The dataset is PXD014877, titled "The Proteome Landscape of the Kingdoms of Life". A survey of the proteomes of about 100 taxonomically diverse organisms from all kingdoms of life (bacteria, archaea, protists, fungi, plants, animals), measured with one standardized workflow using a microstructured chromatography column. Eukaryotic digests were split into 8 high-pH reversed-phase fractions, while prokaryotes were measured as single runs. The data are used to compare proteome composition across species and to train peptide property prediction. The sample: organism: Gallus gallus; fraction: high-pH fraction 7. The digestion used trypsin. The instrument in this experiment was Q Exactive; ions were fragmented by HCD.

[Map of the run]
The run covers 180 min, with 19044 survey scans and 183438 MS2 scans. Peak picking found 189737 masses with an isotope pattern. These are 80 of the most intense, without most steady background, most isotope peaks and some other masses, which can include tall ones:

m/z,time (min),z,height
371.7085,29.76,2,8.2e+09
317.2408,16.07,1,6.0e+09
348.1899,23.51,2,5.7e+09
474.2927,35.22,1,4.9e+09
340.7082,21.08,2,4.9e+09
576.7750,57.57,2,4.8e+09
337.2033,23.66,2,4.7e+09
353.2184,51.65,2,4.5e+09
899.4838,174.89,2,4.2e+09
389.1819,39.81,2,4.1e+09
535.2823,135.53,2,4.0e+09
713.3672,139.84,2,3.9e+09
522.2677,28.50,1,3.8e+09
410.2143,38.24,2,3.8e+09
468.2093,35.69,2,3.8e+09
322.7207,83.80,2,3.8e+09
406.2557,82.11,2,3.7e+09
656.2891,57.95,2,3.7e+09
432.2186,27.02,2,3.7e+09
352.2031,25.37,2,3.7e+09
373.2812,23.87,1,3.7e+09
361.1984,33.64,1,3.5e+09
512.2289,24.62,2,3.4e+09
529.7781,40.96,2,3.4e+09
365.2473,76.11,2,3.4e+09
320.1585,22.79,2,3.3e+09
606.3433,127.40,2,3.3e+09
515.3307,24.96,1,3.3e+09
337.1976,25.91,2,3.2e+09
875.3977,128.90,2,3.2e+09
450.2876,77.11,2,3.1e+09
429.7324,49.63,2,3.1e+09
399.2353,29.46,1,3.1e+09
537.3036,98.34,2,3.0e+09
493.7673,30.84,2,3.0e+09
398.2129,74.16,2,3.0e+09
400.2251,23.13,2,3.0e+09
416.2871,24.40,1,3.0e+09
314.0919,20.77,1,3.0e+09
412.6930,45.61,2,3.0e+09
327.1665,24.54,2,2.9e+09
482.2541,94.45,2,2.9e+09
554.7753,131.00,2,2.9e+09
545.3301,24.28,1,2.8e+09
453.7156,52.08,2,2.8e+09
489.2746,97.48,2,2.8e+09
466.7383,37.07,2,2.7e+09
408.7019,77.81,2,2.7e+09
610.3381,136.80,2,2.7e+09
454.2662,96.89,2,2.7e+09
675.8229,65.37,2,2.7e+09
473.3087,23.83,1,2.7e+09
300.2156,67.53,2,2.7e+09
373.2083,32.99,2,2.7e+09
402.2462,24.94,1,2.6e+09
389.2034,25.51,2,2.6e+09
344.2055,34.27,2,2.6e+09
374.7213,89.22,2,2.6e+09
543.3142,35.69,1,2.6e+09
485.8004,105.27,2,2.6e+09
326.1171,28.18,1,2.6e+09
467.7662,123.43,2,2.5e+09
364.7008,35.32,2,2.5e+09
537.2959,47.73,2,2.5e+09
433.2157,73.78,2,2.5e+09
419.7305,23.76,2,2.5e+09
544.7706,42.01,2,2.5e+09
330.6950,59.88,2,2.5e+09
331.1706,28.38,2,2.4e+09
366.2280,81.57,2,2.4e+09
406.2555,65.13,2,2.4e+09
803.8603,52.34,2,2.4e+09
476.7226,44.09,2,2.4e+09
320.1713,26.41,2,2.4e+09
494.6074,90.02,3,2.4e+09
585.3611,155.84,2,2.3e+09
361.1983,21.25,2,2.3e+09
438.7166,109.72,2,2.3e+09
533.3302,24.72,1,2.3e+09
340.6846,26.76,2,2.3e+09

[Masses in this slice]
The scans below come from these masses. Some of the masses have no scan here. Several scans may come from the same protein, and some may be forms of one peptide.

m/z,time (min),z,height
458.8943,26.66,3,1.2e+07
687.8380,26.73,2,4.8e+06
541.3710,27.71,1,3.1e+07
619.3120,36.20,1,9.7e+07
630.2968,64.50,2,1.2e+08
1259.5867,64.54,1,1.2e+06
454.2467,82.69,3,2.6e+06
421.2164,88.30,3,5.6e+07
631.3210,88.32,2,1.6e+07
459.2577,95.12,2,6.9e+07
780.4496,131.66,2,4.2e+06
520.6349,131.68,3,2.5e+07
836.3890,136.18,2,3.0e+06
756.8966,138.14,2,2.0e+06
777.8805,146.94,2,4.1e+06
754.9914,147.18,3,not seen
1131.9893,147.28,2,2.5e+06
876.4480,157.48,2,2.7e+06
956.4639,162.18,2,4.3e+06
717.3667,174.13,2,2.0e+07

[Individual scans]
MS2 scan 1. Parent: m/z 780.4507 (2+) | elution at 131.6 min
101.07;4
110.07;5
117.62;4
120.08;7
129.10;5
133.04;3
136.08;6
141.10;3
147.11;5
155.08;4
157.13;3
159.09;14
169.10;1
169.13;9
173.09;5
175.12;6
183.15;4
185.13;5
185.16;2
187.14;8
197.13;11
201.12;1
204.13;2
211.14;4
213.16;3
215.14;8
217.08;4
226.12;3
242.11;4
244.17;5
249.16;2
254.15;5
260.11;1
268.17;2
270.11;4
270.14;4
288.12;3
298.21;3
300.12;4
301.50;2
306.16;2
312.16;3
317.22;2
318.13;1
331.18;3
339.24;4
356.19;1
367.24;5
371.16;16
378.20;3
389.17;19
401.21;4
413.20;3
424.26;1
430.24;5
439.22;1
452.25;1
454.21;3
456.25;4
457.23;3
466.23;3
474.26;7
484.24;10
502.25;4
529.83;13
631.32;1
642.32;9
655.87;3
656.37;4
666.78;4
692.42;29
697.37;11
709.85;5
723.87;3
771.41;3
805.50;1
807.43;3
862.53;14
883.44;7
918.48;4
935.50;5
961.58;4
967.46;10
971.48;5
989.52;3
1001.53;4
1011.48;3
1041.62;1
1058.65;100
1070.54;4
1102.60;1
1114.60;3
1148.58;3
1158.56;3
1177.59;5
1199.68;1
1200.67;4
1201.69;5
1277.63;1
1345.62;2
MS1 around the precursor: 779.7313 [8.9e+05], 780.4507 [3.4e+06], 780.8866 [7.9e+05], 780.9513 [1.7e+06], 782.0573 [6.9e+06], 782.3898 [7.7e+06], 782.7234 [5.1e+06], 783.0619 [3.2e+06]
Top hit: ATDTLPVGIPHVIAR (0.99)
Annotated peaks: 175.12 y1; 692.42 y6; 805.50 y7; 862.53 y8; 1058.65 y10; 529.83 y10²⁺; 173.09 b2; 288.12 b3; 389.17 b4; 502.25 b5; 1041.62 y10-NH3; 155.08 b2-H2O; 270.11 b3-H2O; 371.16 b4-H2O; 484.24 b5-H2O; 474.26 a5; 157.13 internal IA-CO; 169.13 internal PV-CO; 183.15 internal LP-CO; 185.13 internal IA; 185.16 internal VI-CO; 187.14 internal TL-CO; 197.13 internal PV; 211.14 internal LP; 213.16 internal VI; 215.14 internal TL; 217.08 internal TD; 254.15 internal PVG; 268.17 internal GIP; 300.12 internal TDT-H2O; 318.13 internal TDT; 367.24 internal LPVG; 110.07 immonium H

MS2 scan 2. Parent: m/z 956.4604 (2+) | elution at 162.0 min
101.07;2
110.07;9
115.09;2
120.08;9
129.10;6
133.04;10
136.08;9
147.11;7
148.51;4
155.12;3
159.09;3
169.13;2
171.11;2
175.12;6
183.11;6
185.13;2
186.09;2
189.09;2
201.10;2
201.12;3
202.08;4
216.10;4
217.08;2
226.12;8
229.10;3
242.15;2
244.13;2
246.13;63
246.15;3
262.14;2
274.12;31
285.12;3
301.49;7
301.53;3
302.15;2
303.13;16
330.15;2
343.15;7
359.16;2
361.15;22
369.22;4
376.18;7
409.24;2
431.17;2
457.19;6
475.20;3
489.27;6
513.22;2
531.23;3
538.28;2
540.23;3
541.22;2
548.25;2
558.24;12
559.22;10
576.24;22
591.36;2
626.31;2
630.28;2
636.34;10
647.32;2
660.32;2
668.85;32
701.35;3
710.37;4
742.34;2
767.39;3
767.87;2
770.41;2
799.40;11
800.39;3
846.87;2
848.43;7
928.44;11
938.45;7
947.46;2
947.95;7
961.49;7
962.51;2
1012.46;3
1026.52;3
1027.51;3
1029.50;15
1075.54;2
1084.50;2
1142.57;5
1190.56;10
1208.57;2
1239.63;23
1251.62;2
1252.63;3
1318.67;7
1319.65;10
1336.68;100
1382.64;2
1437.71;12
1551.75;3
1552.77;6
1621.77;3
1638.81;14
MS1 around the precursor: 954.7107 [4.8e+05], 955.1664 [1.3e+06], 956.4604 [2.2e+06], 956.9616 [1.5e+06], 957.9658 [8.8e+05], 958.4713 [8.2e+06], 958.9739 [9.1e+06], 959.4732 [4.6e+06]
Top hit: C[Carbamidomethyl]LSNTPPLTEYFLNDK (0.99)
Annotated peaks: 147.11 y1; 262.14 y2; 376.18 y3; 489.27 y4; 636.34 y5; 799.40 y6; 928.44 y7; 1029.50 y8; 1142.57 y9; 1239.63 y10; 1336.68 y11; 668.85 y11²⁺; 1437.71 y12; 1551.75 y13; 1638.81 y14; 274.12 b2; 361.15 b3; 475.20 b4; 576.24 b5; 129.10 y1-H2O; 244.13 y2-H2O; 359.16 y3-NH3; 1012.46 y8-NH3; 1318.67 y11-H2O; 1319.65 y11-NH3; 660.32 y11-NH3²⁺; 710.37 y12-H2O²⁺; 767.39 y13-H2O²⁺; 767.87 y13-NH3²⁺; 1621.77 y14-NH3; 343.15 b3-H2O; 457.19 b4-H2O; 558.24 b5-H2O; 559.22 b5-NH3; 133.04 a1; 246.13 a2; 548.25 a5; 947.46 p-H2O²⁺; 947.95 p-NH3²⁺; 183.11 internal LS-H2O; 201.12 internal LS; 202.08 internal SN; 216.10 internal NT; 285.12 internal SNT-H2O; 303.13 internal SNT; 409.24 internal TPPL; 120.08 immonium F; 136.08 immonium Y

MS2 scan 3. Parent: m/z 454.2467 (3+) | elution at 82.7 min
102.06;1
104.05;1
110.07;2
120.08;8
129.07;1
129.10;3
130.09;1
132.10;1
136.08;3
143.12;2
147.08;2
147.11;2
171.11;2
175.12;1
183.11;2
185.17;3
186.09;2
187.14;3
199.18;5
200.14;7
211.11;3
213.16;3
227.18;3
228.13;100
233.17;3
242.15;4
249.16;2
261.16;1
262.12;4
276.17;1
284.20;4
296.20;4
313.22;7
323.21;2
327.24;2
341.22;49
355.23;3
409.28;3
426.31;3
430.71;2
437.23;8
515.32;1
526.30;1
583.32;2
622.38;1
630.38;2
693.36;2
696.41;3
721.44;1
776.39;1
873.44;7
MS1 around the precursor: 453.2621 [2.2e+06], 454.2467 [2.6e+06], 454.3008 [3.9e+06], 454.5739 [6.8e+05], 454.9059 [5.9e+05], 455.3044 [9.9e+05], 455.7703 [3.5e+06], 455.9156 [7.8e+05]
Top hit: IFNIPGEK[Carbamidomethyl]ETR (0.30)
Annotated peaks: 175.12 y1; 276.17 y2; 776.39 y6; 873.44 y7; 437.23 y7²⁺; 261.16 b2; 233.17 a2; 102.06 immonium E; 120.08 immonium F

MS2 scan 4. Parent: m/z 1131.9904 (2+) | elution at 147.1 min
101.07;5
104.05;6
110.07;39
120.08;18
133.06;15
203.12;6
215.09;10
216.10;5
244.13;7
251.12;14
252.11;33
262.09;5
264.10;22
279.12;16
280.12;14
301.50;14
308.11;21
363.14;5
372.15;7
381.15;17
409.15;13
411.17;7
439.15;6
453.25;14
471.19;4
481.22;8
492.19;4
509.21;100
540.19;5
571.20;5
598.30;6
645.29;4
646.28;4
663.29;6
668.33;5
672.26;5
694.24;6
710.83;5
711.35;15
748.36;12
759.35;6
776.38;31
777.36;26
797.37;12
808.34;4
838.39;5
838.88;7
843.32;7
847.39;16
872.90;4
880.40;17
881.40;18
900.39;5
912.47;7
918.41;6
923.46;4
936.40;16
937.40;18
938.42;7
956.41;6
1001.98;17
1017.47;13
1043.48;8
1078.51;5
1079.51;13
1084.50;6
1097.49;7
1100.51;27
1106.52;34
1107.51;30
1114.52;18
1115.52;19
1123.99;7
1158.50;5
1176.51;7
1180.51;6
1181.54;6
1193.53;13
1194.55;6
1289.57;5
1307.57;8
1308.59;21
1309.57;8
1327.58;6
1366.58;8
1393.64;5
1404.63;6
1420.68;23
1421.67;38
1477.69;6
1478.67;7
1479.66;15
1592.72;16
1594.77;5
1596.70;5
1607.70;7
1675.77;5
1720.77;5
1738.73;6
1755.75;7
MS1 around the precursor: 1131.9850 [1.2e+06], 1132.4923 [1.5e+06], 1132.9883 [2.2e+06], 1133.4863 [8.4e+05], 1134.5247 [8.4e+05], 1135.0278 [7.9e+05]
Top hit: HNEQPGLC[Carbamidomethyl]GLSNLGNTC[Carbamidomethyl]FMN (0.99)
Annotated peaks: 133.06 y1; 264.10 y2; 411.17 y3; 571.20 y4; 843.32 y7; 956.41 y8; 1327.58 y12; 252.11 b2; 381.15 b3; 509.21 b4; 663.29 b6; 776.38 b7; 936.40 b8; 1106.52 b10; 1193.53 b11; 1307.57 b12; 1420.68 b13; 710.83 b13²⁺; 1477.69 b14; 1309.57 y12-H2O; 363.14 b3-H2O; 492.19 b4-NH3; 759.35 b7-NH3; 1176.51 b11-NH3; 1289.57 b12-H2O; 645.29 b12-H2O²⁺; 1675.77 b16-NH3; 838.39 b16-NH3²⁺; 918.41 b17-NH3²⁺; 481.22 a4; 1078.51 a10; 216.10 internal NT; 251.12 internal FM-CO; 262.09 internal TC[Carbamidomethyl]; 279.12 internal FM; 280.12 internal C[Carbamidomethyl]F-CO; 308.11 internal C[Carbamidomethyl]F; 372.15 internal NEQ; 409.15 internal TC[Carbamidomethyl]F; 439.15 internal C[Carbamidomethyl]FM; 540.19 internal TC[Carbamidomethyl]FM; 598.30 internal PGLC[Carbamidomethyl]GL; 101.07 immonium Q; 104.05 immonium M; 110.07 immonium H; 120.08 immonium F; 937.40 b8 iso1

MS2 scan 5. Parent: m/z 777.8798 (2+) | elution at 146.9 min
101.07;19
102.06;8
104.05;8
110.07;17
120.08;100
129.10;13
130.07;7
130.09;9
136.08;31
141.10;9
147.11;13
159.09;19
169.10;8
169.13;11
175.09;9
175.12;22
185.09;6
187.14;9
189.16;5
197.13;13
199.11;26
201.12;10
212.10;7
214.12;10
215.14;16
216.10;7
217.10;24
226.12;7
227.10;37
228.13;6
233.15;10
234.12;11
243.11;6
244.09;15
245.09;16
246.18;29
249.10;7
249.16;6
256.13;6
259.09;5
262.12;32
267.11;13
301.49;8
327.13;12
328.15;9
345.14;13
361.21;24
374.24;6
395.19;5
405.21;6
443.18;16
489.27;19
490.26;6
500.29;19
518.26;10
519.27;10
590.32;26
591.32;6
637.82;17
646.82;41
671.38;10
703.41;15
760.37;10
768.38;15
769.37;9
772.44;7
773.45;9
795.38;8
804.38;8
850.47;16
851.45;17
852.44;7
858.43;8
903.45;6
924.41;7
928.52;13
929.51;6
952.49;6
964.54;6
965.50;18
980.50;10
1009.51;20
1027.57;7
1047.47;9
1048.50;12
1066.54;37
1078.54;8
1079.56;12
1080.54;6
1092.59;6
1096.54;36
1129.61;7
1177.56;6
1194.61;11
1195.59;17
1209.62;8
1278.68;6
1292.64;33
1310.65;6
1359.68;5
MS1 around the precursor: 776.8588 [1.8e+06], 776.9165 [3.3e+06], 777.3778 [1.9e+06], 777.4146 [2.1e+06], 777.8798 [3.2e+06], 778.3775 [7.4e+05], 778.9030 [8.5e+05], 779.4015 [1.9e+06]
Top hit: QDTISGTGFFPLDR selected as M+1 (0.90)
Annotated peaks: 175.12 y1; 500.29 y4; 851.45 y7; 952.49 y8; 1009.51 y9; 1096.54 y10; 1209.62 y11; 1310.65 y12; 244.09 b2; 345.14 b3; 1078.54 y10-H2O; 1292.64 y12-H2O; 646.82 y12-H2O²⁺; 327.13 b3-H2O; 101.07 a1; 216.10 a2; 768.38 p-H2O²⁺; 120.08 immonium F

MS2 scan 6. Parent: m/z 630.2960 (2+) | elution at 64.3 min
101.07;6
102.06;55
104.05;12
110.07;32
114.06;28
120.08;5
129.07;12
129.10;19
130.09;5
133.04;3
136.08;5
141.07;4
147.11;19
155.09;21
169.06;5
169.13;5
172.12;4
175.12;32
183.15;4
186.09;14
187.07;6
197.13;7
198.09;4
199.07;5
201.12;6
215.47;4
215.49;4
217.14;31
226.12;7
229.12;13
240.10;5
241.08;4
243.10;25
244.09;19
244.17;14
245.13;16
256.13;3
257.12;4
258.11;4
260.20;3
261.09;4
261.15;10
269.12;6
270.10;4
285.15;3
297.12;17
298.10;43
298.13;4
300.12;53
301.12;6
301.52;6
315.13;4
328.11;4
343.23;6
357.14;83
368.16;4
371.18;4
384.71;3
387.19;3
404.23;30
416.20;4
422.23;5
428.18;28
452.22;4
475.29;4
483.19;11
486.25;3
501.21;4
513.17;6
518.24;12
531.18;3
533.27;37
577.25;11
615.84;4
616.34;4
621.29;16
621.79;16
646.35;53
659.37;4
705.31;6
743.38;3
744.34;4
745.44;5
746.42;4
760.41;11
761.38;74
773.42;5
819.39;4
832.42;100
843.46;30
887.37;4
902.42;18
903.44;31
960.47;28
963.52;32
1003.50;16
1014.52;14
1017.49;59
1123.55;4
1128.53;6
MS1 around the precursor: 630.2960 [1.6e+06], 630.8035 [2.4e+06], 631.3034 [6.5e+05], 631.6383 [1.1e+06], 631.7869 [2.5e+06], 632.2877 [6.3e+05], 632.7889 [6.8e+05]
Top hit: [Acetyl]-AEGGAADLETQR (0.99)
Annotated peaks: 175.12 y1; 404.23 y3; 533.27 y4; 646.35 y5; 761.38 y6; 832.42 y7; 960.47 y9; 1017.49 y10; 114.06 b1; 243.10 b2; 300.12 b3; 357.14 b4; 428.18 b5; 387.19 y3-NH3; 1128.53 y11-H2O; 621.29 p-H2O²⁺; 129.07 internal GA; 169.06 internal EG-H2O; 186.09 internal GGA; 187.07 internal EG; 201.12 internal DL-CO; 229.12 internal DL; 244.09 internal EGG; 257.12 internal GGAA; 258.11 internal AAD; 315.13 internal EGGA; 101.07 immonium Q; 102.06 immonium E; 621.79 p-H2O²⁺ iso1

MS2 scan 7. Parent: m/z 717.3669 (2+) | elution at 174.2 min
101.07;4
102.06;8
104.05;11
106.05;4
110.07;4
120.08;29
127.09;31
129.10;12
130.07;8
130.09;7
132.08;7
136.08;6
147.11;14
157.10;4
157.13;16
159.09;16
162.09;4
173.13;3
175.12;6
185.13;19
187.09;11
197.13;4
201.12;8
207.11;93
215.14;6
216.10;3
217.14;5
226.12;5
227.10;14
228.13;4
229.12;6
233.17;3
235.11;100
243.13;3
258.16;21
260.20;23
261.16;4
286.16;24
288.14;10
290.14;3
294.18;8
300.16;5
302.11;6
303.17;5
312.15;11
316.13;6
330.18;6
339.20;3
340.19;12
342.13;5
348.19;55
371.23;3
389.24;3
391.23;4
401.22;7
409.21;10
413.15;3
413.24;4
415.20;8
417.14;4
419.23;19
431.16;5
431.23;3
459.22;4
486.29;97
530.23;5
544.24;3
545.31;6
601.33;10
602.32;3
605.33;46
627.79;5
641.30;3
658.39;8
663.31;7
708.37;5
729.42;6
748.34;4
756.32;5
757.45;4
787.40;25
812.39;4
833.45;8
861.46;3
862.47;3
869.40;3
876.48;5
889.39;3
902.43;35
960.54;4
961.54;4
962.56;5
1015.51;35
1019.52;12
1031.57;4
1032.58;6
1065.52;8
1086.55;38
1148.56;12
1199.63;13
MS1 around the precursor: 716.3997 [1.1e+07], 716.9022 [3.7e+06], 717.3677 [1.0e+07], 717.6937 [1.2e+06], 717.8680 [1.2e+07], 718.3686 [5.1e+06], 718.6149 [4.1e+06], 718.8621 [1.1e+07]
Top hit: SFLALDWDPELK (0.99)
Annotated peaks: 147.11 y1; 260.20 y2; 389.24 y3; 486.29 y4; 787.40 y6; 902.43 y7; 1015.51 y8; 1086.55 y9; 1199.63 y10; 235.11 b2; 348.19 b3; 419.23 b4; 129.10 y1-H2O; 130.09 y1-NH3; 371.23 y3-H2O; 330.18 b3-H2O; 401.22 b4-H2O; 207.11 a2; 391.23 a4; 708.37 p-H2O²⁺; 157.13 internal LA-CO; 185.13 internal LA; 201.12 internal LD-CO; 215.14 internal EL-CO; 227.10 internal PE; 229.12 internal LD; 233.17 internal FL-CO; 243.13 internal EL; 261.16 internal FL; 300.16 internal ALD; 302.11 internal DW; 340.19 internal PEL; 342.13 internal DPE; 413.24 internal LALD; 415.20 internal LDW; 417.14 internal DWD; 530.23 internal LDWD; 102.06 immonium E; 120.08 immonium F; 159.09 immonium W

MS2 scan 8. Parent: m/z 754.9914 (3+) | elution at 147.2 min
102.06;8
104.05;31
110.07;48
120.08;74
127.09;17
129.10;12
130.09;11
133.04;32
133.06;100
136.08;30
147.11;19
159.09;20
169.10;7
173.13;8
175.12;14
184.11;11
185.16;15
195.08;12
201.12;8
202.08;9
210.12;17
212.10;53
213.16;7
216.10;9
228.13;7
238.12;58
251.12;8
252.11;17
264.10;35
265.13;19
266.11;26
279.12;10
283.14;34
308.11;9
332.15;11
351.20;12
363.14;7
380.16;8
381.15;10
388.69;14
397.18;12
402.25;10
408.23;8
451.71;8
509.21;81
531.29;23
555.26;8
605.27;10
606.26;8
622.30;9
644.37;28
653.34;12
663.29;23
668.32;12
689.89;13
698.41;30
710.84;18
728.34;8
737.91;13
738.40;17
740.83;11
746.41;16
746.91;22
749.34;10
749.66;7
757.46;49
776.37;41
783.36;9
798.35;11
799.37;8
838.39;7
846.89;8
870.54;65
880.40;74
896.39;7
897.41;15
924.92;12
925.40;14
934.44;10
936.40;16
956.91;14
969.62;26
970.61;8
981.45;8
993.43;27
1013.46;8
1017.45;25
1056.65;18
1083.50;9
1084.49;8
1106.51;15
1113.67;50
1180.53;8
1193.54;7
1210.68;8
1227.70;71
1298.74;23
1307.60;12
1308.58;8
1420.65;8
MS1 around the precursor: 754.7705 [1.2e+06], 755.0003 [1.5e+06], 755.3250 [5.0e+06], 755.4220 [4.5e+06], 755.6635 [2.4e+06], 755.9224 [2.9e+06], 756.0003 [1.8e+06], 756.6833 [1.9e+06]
Same neutral mass as scan 4, in a different charge state and at about the same time. Shared peaks include scan 4's b6, b7, b8, b10, b11, b13²⁺, y1 and y2.
Top hit: HNEQPGLC[Carbamidomethyl]GLSNLGNTC[Carbamidomethyl]FMN (0.99)
Annotated peaks: 133.06 y1; 264.10 y2; 252.11 b2; 381.15 b3; 509.21 b4; 606.26 b5; 663.29 b6; 332.15 b6²⁺; 776.37 b7; 388.69 b7²⁺; 936.40 b8; 993.43 b9; 1106.51 b10; 1193.54 b11; 710.84 b13²⁺; 846.89 b16²⁺; 838.39 b16-NH3²⁺; 283.14 internal QPG; 102.06 immonium E; 104.05 immonium M; 110.07 immonium H; 120.08 immonium F; 133.04 immonium C(cam)

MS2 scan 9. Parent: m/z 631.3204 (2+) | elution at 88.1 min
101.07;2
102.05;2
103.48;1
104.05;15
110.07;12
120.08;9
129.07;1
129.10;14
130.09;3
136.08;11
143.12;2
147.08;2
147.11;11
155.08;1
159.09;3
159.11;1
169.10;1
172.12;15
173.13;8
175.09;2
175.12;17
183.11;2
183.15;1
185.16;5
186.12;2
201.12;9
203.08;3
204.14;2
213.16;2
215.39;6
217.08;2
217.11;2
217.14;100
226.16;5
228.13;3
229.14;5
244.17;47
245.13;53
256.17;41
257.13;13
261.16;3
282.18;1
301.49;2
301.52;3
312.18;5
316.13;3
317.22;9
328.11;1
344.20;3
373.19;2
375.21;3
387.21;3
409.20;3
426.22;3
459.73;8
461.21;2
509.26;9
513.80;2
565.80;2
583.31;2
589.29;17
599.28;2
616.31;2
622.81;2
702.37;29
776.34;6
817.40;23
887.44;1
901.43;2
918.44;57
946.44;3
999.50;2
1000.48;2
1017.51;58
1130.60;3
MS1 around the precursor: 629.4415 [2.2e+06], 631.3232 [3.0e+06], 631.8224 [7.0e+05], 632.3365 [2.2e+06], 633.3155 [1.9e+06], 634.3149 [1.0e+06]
Top hit: MIVTDIYNHR (0.99)
Annotated peaks: 175.12 y1; 312.18 y2; 426.22 y3; 589.29 y4; 702.37 y5; 817.40 y6; 409.20 y6²⁺; 918.44 y7; 459.73 y7²⁺; 1017.51 y8; 509.26 y8²⁺; 1130.60 y9; 565.80 y9²⁺; 245.13 b2; 344.20 b3; 999.50 y8-H2O; 1000.48 y8-NH3; 217.14 a2; 622.81 p-NH3²⁺; 173.13 internal VT-CO; 183.11 internal VT-H2O; 185.16 internal IV-CO; 201.12 internal VT; 213.16 internal IV; 217.08 internal TD; 104.05 immonium M; 110.07 immonium H; 136.08 immonium Y

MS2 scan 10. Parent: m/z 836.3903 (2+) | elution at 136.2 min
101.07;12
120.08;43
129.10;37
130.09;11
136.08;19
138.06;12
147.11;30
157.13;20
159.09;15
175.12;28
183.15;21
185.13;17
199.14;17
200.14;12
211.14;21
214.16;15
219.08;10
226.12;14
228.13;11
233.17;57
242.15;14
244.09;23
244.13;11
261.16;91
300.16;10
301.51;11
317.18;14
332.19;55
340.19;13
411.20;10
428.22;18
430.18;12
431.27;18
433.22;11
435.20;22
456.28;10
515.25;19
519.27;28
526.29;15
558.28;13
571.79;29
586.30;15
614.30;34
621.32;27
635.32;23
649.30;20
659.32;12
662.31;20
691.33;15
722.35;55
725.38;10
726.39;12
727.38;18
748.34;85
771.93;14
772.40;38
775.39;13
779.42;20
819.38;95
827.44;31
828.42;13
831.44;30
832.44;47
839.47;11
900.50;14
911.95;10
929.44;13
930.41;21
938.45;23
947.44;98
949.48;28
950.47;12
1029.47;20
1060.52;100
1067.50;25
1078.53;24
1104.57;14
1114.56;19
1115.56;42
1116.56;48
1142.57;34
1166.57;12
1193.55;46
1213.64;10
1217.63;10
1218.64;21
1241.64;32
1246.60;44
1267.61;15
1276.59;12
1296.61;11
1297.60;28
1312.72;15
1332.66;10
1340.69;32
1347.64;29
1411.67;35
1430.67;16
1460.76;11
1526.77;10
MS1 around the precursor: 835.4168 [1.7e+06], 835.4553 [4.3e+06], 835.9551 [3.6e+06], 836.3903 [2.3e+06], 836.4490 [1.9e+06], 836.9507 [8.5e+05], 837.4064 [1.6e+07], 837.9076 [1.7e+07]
Top hit: IFAM[Oxidation]DENLSSIMER (0.99)
Annotated peaks: 175.12 y1; 435.20 y3; 635.32 y5; 722.35 y6; 949.48 y8; 1078.53 y9; 1193.55 y10; 261.16 b2; 332.19 b3; 1060.52 y9-H2O; 1276.59 y11-CH4SO; 233.17 a2; 120.08 immonium F

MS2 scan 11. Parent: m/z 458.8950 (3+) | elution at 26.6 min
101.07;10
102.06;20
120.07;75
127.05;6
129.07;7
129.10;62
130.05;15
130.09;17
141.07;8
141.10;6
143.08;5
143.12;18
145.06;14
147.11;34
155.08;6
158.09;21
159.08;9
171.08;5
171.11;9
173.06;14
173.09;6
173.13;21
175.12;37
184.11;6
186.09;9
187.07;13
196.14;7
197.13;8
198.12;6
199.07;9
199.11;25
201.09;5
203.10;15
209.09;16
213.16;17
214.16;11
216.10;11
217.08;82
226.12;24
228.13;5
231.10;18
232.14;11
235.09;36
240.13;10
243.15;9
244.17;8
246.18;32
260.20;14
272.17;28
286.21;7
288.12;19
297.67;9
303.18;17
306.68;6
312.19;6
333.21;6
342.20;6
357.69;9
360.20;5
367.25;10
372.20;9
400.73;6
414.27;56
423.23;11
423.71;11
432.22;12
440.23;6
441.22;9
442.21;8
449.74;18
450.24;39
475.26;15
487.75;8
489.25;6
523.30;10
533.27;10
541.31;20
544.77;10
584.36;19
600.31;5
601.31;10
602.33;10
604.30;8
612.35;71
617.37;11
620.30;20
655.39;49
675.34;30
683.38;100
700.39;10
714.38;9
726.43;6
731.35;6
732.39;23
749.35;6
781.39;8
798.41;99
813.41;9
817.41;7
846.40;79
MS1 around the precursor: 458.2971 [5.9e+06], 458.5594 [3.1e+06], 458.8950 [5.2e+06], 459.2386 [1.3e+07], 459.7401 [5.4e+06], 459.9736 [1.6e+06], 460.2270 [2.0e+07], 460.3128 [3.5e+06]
Top hit: DGLNKPESTEQR selected as M+1 (0.99)
Annotated peaks: 175.12 y1; 303.18 y2; 432.22 y3; 533.27 y4; 620.30 y5; 749.35 y6; 846.40 y7; 423.71 y7²⁺; 487.75 y8²⁺; 544.77 y9²⁺; 601.31 y10²⁺; 173.06 b2; 158.09 y1-NH3; 145.06 a2; 101.07 immonium Q; 102.06 immonium E

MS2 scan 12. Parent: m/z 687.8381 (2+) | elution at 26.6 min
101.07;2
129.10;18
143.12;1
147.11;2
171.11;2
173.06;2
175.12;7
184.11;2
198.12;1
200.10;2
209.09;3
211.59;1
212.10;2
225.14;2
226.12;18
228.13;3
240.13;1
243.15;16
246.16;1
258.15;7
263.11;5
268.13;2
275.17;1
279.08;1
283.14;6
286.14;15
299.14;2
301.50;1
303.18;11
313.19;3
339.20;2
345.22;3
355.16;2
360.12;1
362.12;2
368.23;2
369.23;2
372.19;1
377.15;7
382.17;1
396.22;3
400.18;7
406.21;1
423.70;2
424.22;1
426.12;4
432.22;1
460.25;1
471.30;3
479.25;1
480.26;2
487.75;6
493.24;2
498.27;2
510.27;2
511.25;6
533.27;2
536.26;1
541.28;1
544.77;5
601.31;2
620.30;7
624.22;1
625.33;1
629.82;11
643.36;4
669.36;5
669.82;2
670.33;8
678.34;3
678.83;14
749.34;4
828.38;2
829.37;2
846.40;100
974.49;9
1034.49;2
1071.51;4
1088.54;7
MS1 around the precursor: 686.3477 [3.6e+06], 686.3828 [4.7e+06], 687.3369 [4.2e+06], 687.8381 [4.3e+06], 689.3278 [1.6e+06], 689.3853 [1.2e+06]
Top hit: DGLNKPESTEQR selected as M+1 (0.99)
Annotated peaks: 175.12 y1; 303.18 y2; 432.22 y3; 533.27 y4; 620.30 y5; 749.34 y6; 846.40 y7; 423.70 y7²⁺; 974.49 y8; 487.75 y8²⁺; 1088.54 y9; 544.77 y9²⁺; 601.31 y10²⁺; 629.82 y11²⁺; 173.06 b2; 286.14 b3; 400.18 b4; 625.33 b6; 1071.51 b10; 536.26 b10²⁺; 828.38 y7-H2O; 829.37 y7-NH3; 268.13 b3-H2O; 382.17 b4-H2O; 510.27 b5-H2O; 511.25 b5-NH3; 258.15 a3; 372.19 a4; 678.34 p-H2O²⁺; 678.83 p-NH3²⁺; 143.12 internal GL-CO; 171.11 internal GL; 228.13 internal LN; 243.15 internal NK; 101.07 immonium Q

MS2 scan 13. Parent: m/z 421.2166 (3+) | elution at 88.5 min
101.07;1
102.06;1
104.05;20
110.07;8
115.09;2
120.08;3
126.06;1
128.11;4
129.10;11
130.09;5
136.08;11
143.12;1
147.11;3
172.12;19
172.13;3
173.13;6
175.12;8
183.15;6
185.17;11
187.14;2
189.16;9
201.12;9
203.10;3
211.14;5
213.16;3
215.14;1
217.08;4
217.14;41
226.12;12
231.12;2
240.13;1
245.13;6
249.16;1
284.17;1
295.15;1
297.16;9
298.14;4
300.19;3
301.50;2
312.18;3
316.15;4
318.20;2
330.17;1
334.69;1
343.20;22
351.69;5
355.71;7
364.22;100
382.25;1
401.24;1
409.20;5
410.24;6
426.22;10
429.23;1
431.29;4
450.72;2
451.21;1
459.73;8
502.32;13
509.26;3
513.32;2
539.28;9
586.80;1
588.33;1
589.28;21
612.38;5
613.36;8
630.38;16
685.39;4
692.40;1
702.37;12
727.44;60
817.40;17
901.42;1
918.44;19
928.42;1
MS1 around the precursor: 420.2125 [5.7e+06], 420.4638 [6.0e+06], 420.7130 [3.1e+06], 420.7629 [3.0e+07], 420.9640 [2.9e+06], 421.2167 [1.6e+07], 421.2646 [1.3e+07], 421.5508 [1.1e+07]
Same neutral mass as scan 9, in a different charge state and at about the same time. Recurring here: that scan's y3, y4, y5, y6, y6²⁺, y7, y7²⁺ and y8²⁺.
Top hit: MIVTDIYNHR (0.99)
Annotated peaks: 175.12 y1; 312.18 y2; 426.22 y3; 589.28 y4; 295.15 y4²⁺; 702.37 y5; 351.69 y5²⁺; 817.40 y6; 409.20 y6²⁺; 918.44 y7; 459.73 y7²⁺; 509.26 y8²⁺; 245.13 b2; 901.42 y7-NH3; 450.72 y7-H2O²⁺; 451.21 y7-NH3²⁺; 217.14 a2; 298.14 internal VTD-H2O; 316.15 internal VTD; 429.23 internal IVTD; 104.05 immonium M; 110.07 immonium H; 136.08 immonium Y

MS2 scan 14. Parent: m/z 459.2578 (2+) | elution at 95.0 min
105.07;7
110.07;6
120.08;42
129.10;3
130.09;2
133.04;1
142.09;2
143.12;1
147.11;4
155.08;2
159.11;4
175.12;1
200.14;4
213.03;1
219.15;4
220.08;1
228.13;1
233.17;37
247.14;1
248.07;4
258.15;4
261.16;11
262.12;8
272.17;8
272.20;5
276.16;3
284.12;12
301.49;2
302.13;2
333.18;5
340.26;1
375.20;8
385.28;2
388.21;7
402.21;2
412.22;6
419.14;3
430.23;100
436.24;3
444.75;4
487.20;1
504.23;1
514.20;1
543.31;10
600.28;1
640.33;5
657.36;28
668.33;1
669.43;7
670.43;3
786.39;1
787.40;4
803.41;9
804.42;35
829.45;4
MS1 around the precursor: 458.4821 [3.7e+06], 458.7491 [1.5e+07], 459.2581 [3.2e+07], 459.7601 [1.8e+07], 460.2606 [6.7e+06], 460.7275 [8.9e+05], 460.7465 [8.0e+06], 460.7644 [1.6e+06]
Top hit: IFNIPGEK (0.98)
Annotated peaks: 147.11 y1; 276.16 y2; 333.18 y3; 430.23 y4; 543.31 y5; 657.36 y6; 804.42 y7; 261.16 b2; 375.20 b3; 129.10 y1-H2O; 130.09 y1-NH3; 258.15 y2-H2O; 412.22 y4-H2O; 640.33 y6-NH3; 787.40 y7-NH3; 233.17 a2; 155.08 internal PG; 200.14 internal NI-CO; 228.13 internal NI; 262.12 internal FN; 284.12 internal PGE; 120.08 immonium F

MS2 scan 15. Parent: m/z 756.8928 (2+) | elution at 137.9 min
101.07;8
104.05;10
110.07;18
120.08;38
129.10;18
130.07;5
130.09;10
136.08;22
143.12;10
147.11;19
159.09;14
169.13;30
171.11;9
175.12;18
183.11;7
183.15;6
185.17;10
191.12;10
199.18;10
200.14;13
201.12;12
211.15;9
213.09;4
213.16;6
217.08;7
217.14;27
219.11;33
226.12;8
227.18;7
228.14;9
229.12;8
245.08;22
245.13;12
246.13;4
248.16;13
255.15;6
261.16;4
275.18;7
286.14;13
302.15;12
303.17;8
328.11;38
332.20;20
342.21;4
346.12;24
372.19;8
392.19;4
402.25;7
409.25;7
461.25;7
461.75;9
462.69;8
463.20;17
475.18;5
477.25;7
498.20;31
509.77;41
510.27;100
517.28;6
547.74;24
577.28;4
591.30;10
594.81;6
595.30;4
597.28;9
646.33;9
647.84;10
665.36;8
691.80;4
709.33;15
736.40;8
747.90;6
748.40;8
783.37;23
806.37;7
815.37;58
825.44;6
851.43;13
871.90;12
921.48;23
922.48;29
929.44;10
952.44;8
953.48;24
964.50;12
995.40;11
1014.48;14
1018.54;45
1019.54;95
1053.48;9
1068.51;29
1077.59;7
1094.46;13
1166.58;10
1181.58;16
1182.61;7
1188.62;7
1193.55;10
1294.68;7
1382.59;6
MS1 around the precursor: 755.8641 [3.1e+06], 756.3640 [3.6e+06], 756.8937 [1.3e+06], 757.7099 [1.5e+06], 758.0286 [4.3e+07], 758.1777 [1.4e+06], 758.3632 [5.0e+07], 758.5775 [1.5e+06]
Top hit: AFLLDGLHEDLNR (0.95)
Annotated peaks: 175.12 y1; 402.25 y3; 517.28 y4; 646.33 y5; 783.37 y6; 392.19 y6²⁺; 953.48 y8; 477.25 y8²⁺; 1068.51 y9; 1181.58 y10; 591.30 y10²⁺; 1294.68 y11; 647.84 y11²⁺; 219.11 b2; 332.20 b3; 191.12 a2; 747.90 p-H2O²⁺; 748.40 p-NH3²⁺; 286.14 internal LDG; 342.21 internal LLD; 110.07 immonium H; 120.08 immonium F

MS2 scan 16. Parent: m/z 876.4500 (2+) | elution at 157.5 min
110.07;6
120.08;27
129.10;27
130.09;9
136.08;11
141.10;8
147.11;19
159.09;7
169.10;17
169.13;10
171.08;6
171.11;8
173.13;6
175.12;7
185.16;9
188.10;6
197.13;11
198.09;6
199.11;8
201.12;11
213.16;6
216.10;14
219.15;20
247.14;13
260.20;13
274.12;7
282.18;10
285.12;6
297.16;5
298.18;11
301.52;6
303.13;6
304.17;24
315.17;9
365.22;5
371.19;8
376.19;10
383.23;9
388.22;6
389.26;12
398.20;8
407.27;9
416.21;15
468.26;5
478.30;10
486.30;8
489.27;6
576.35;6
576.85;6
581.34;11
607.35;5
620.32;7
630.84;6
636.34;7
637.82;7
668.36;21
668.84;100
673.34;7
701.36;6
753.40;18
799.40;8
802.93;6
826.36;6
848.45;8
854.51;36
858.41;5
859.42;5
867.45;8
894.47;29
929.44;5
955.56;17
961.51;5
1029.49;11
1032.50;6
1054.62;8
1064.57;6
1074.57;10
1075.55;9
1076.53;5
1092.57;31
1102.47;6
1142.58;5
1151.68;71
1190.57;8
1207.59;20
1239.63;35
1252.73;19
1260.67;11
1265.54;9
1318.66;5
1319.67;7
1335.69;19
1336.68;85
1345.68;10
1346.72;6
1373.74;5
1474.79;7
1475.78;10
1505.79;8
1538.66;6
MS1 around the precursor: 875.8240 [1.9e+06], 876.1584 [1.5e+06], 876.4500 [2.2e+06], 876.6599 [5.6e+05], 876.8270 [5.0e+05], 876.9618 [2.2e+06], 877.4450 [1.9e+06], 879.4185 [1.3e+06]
Compared with scan 2, this peptide measures about 160.02 Da lighter. Recurring here: scan 2's y4, y5, y6, y8, y9, y10, y11 and y11²⁺. Shifted by that mass: that scan's b4 to 315.17 (b3 here), b5 to 416.21 (b4 here).
Top hit: LSNTPPLTEYFLNDK (0.99)
Annotated peaks: 147.11 y1; 376.19 y3; 489.27 y4; 636.34 y5; 799.40 y6; 1029.49 y8; 1142.58 y9; 1239.63 y10; 620.32 y10²⁺; 1336.68 y11; 668.84 y11²⁺; 201.12 b2; 315.17 b3; 416.21 b4; 129.10 y1-H2O; 130.09 y1-NH3; 1318.66 y11-H2O; 1319.67 y11-NH3; 297.16 b3-H2O; 398.20 b4-H2O; 173.13 a2; 388.22 a4; 867.45 p-H2O²⁺; 285.12 internal SNT-H2O; 303.13 internal SNT; 701.36 internal PPLTEY; 120.08 immonium F; 136.08 immonium Y

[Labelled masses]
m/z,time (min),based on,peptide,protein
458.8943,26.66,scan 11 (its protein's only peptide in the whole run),DGLNKPESTEQR selected as M+1,ACTR8 (rests on one peptide)
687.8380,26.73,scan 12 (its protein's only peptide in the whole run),DGLNKPESTEQR selected as M+1,ACTR8 (rests on one peptide)
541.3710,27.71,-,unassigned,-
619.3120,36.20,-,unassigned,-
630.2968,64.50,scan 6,[Acetyl]-AEGGAADLETQR,USP15
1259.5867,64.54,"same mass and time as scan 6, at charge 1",[Acetyl]-AEGGAADLETQR,USP15
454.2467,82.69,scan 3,IFNIPGEK[Carbamidomethyl]ETR (only a guess),"USP15, if the peptide is right"
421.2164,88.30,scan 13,MIVTDIYNHR,USP15
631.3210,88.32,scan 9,MIVTDIYNHR,USP15
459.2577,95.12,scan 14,IFNIPGEK,USP15
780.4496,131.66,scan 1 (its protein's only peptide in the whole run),ATDTLPVGIPHVIAR,ACTR8 (rests on one peptide)
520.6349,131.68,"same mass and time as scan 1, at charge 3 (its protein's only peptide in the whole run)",ATDTLPVGIPHVIAR,ACTR8 (rests on one peptide)
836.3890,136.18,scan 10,IFAM[Oxidation]DENLSSIMER,USP15
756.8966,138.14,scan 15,AFLLDGLHEDLNR,USP15 (or a close relative)
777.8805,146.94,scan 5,QDTISGTGFFPLDR selected as M+1,USP15
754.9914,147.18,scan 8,HNEQPGLC[Carbamidomethyl]GLSNLGNTC[Carbamidomethyl]FMN,USP15
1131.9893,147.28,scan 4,HNEQPGLC[Carbamidomethyl]GLSNLGNTC[Carbamidomethyl]FMN,USP15
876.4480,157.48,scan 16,LSNTPPLTEYFLNDK,USP15
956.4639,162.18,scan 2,C[Carbamidomethyl]LSNTPPLTEYFLNDK,USP15
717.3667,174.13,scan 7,SFLALDWDPELK,USP15

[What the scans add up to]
- Scans 1, 11 and 12: 2 peptides of Actin-related protein 8 (ACTR8, A0A8V1AHY0). These scans cover residues 96-110 and 128-139 of its 657 residues.
- Scans 2, 4, 5, 6, 7, 8, 9, 10, 13, 14, 15 and 16: 10 peptides of Ubiquitin carboxyl-terminal hydrolase (USP15, A0A8V0YJ30). These scans cover residues 2-13, 168-175, 253-272, 277-292, 357-369, 491-500, 504-517, 704-715 and 890-903 of its 939 residues. 1 of the peptides could also come from a close relative. Scan 3 may belong here too.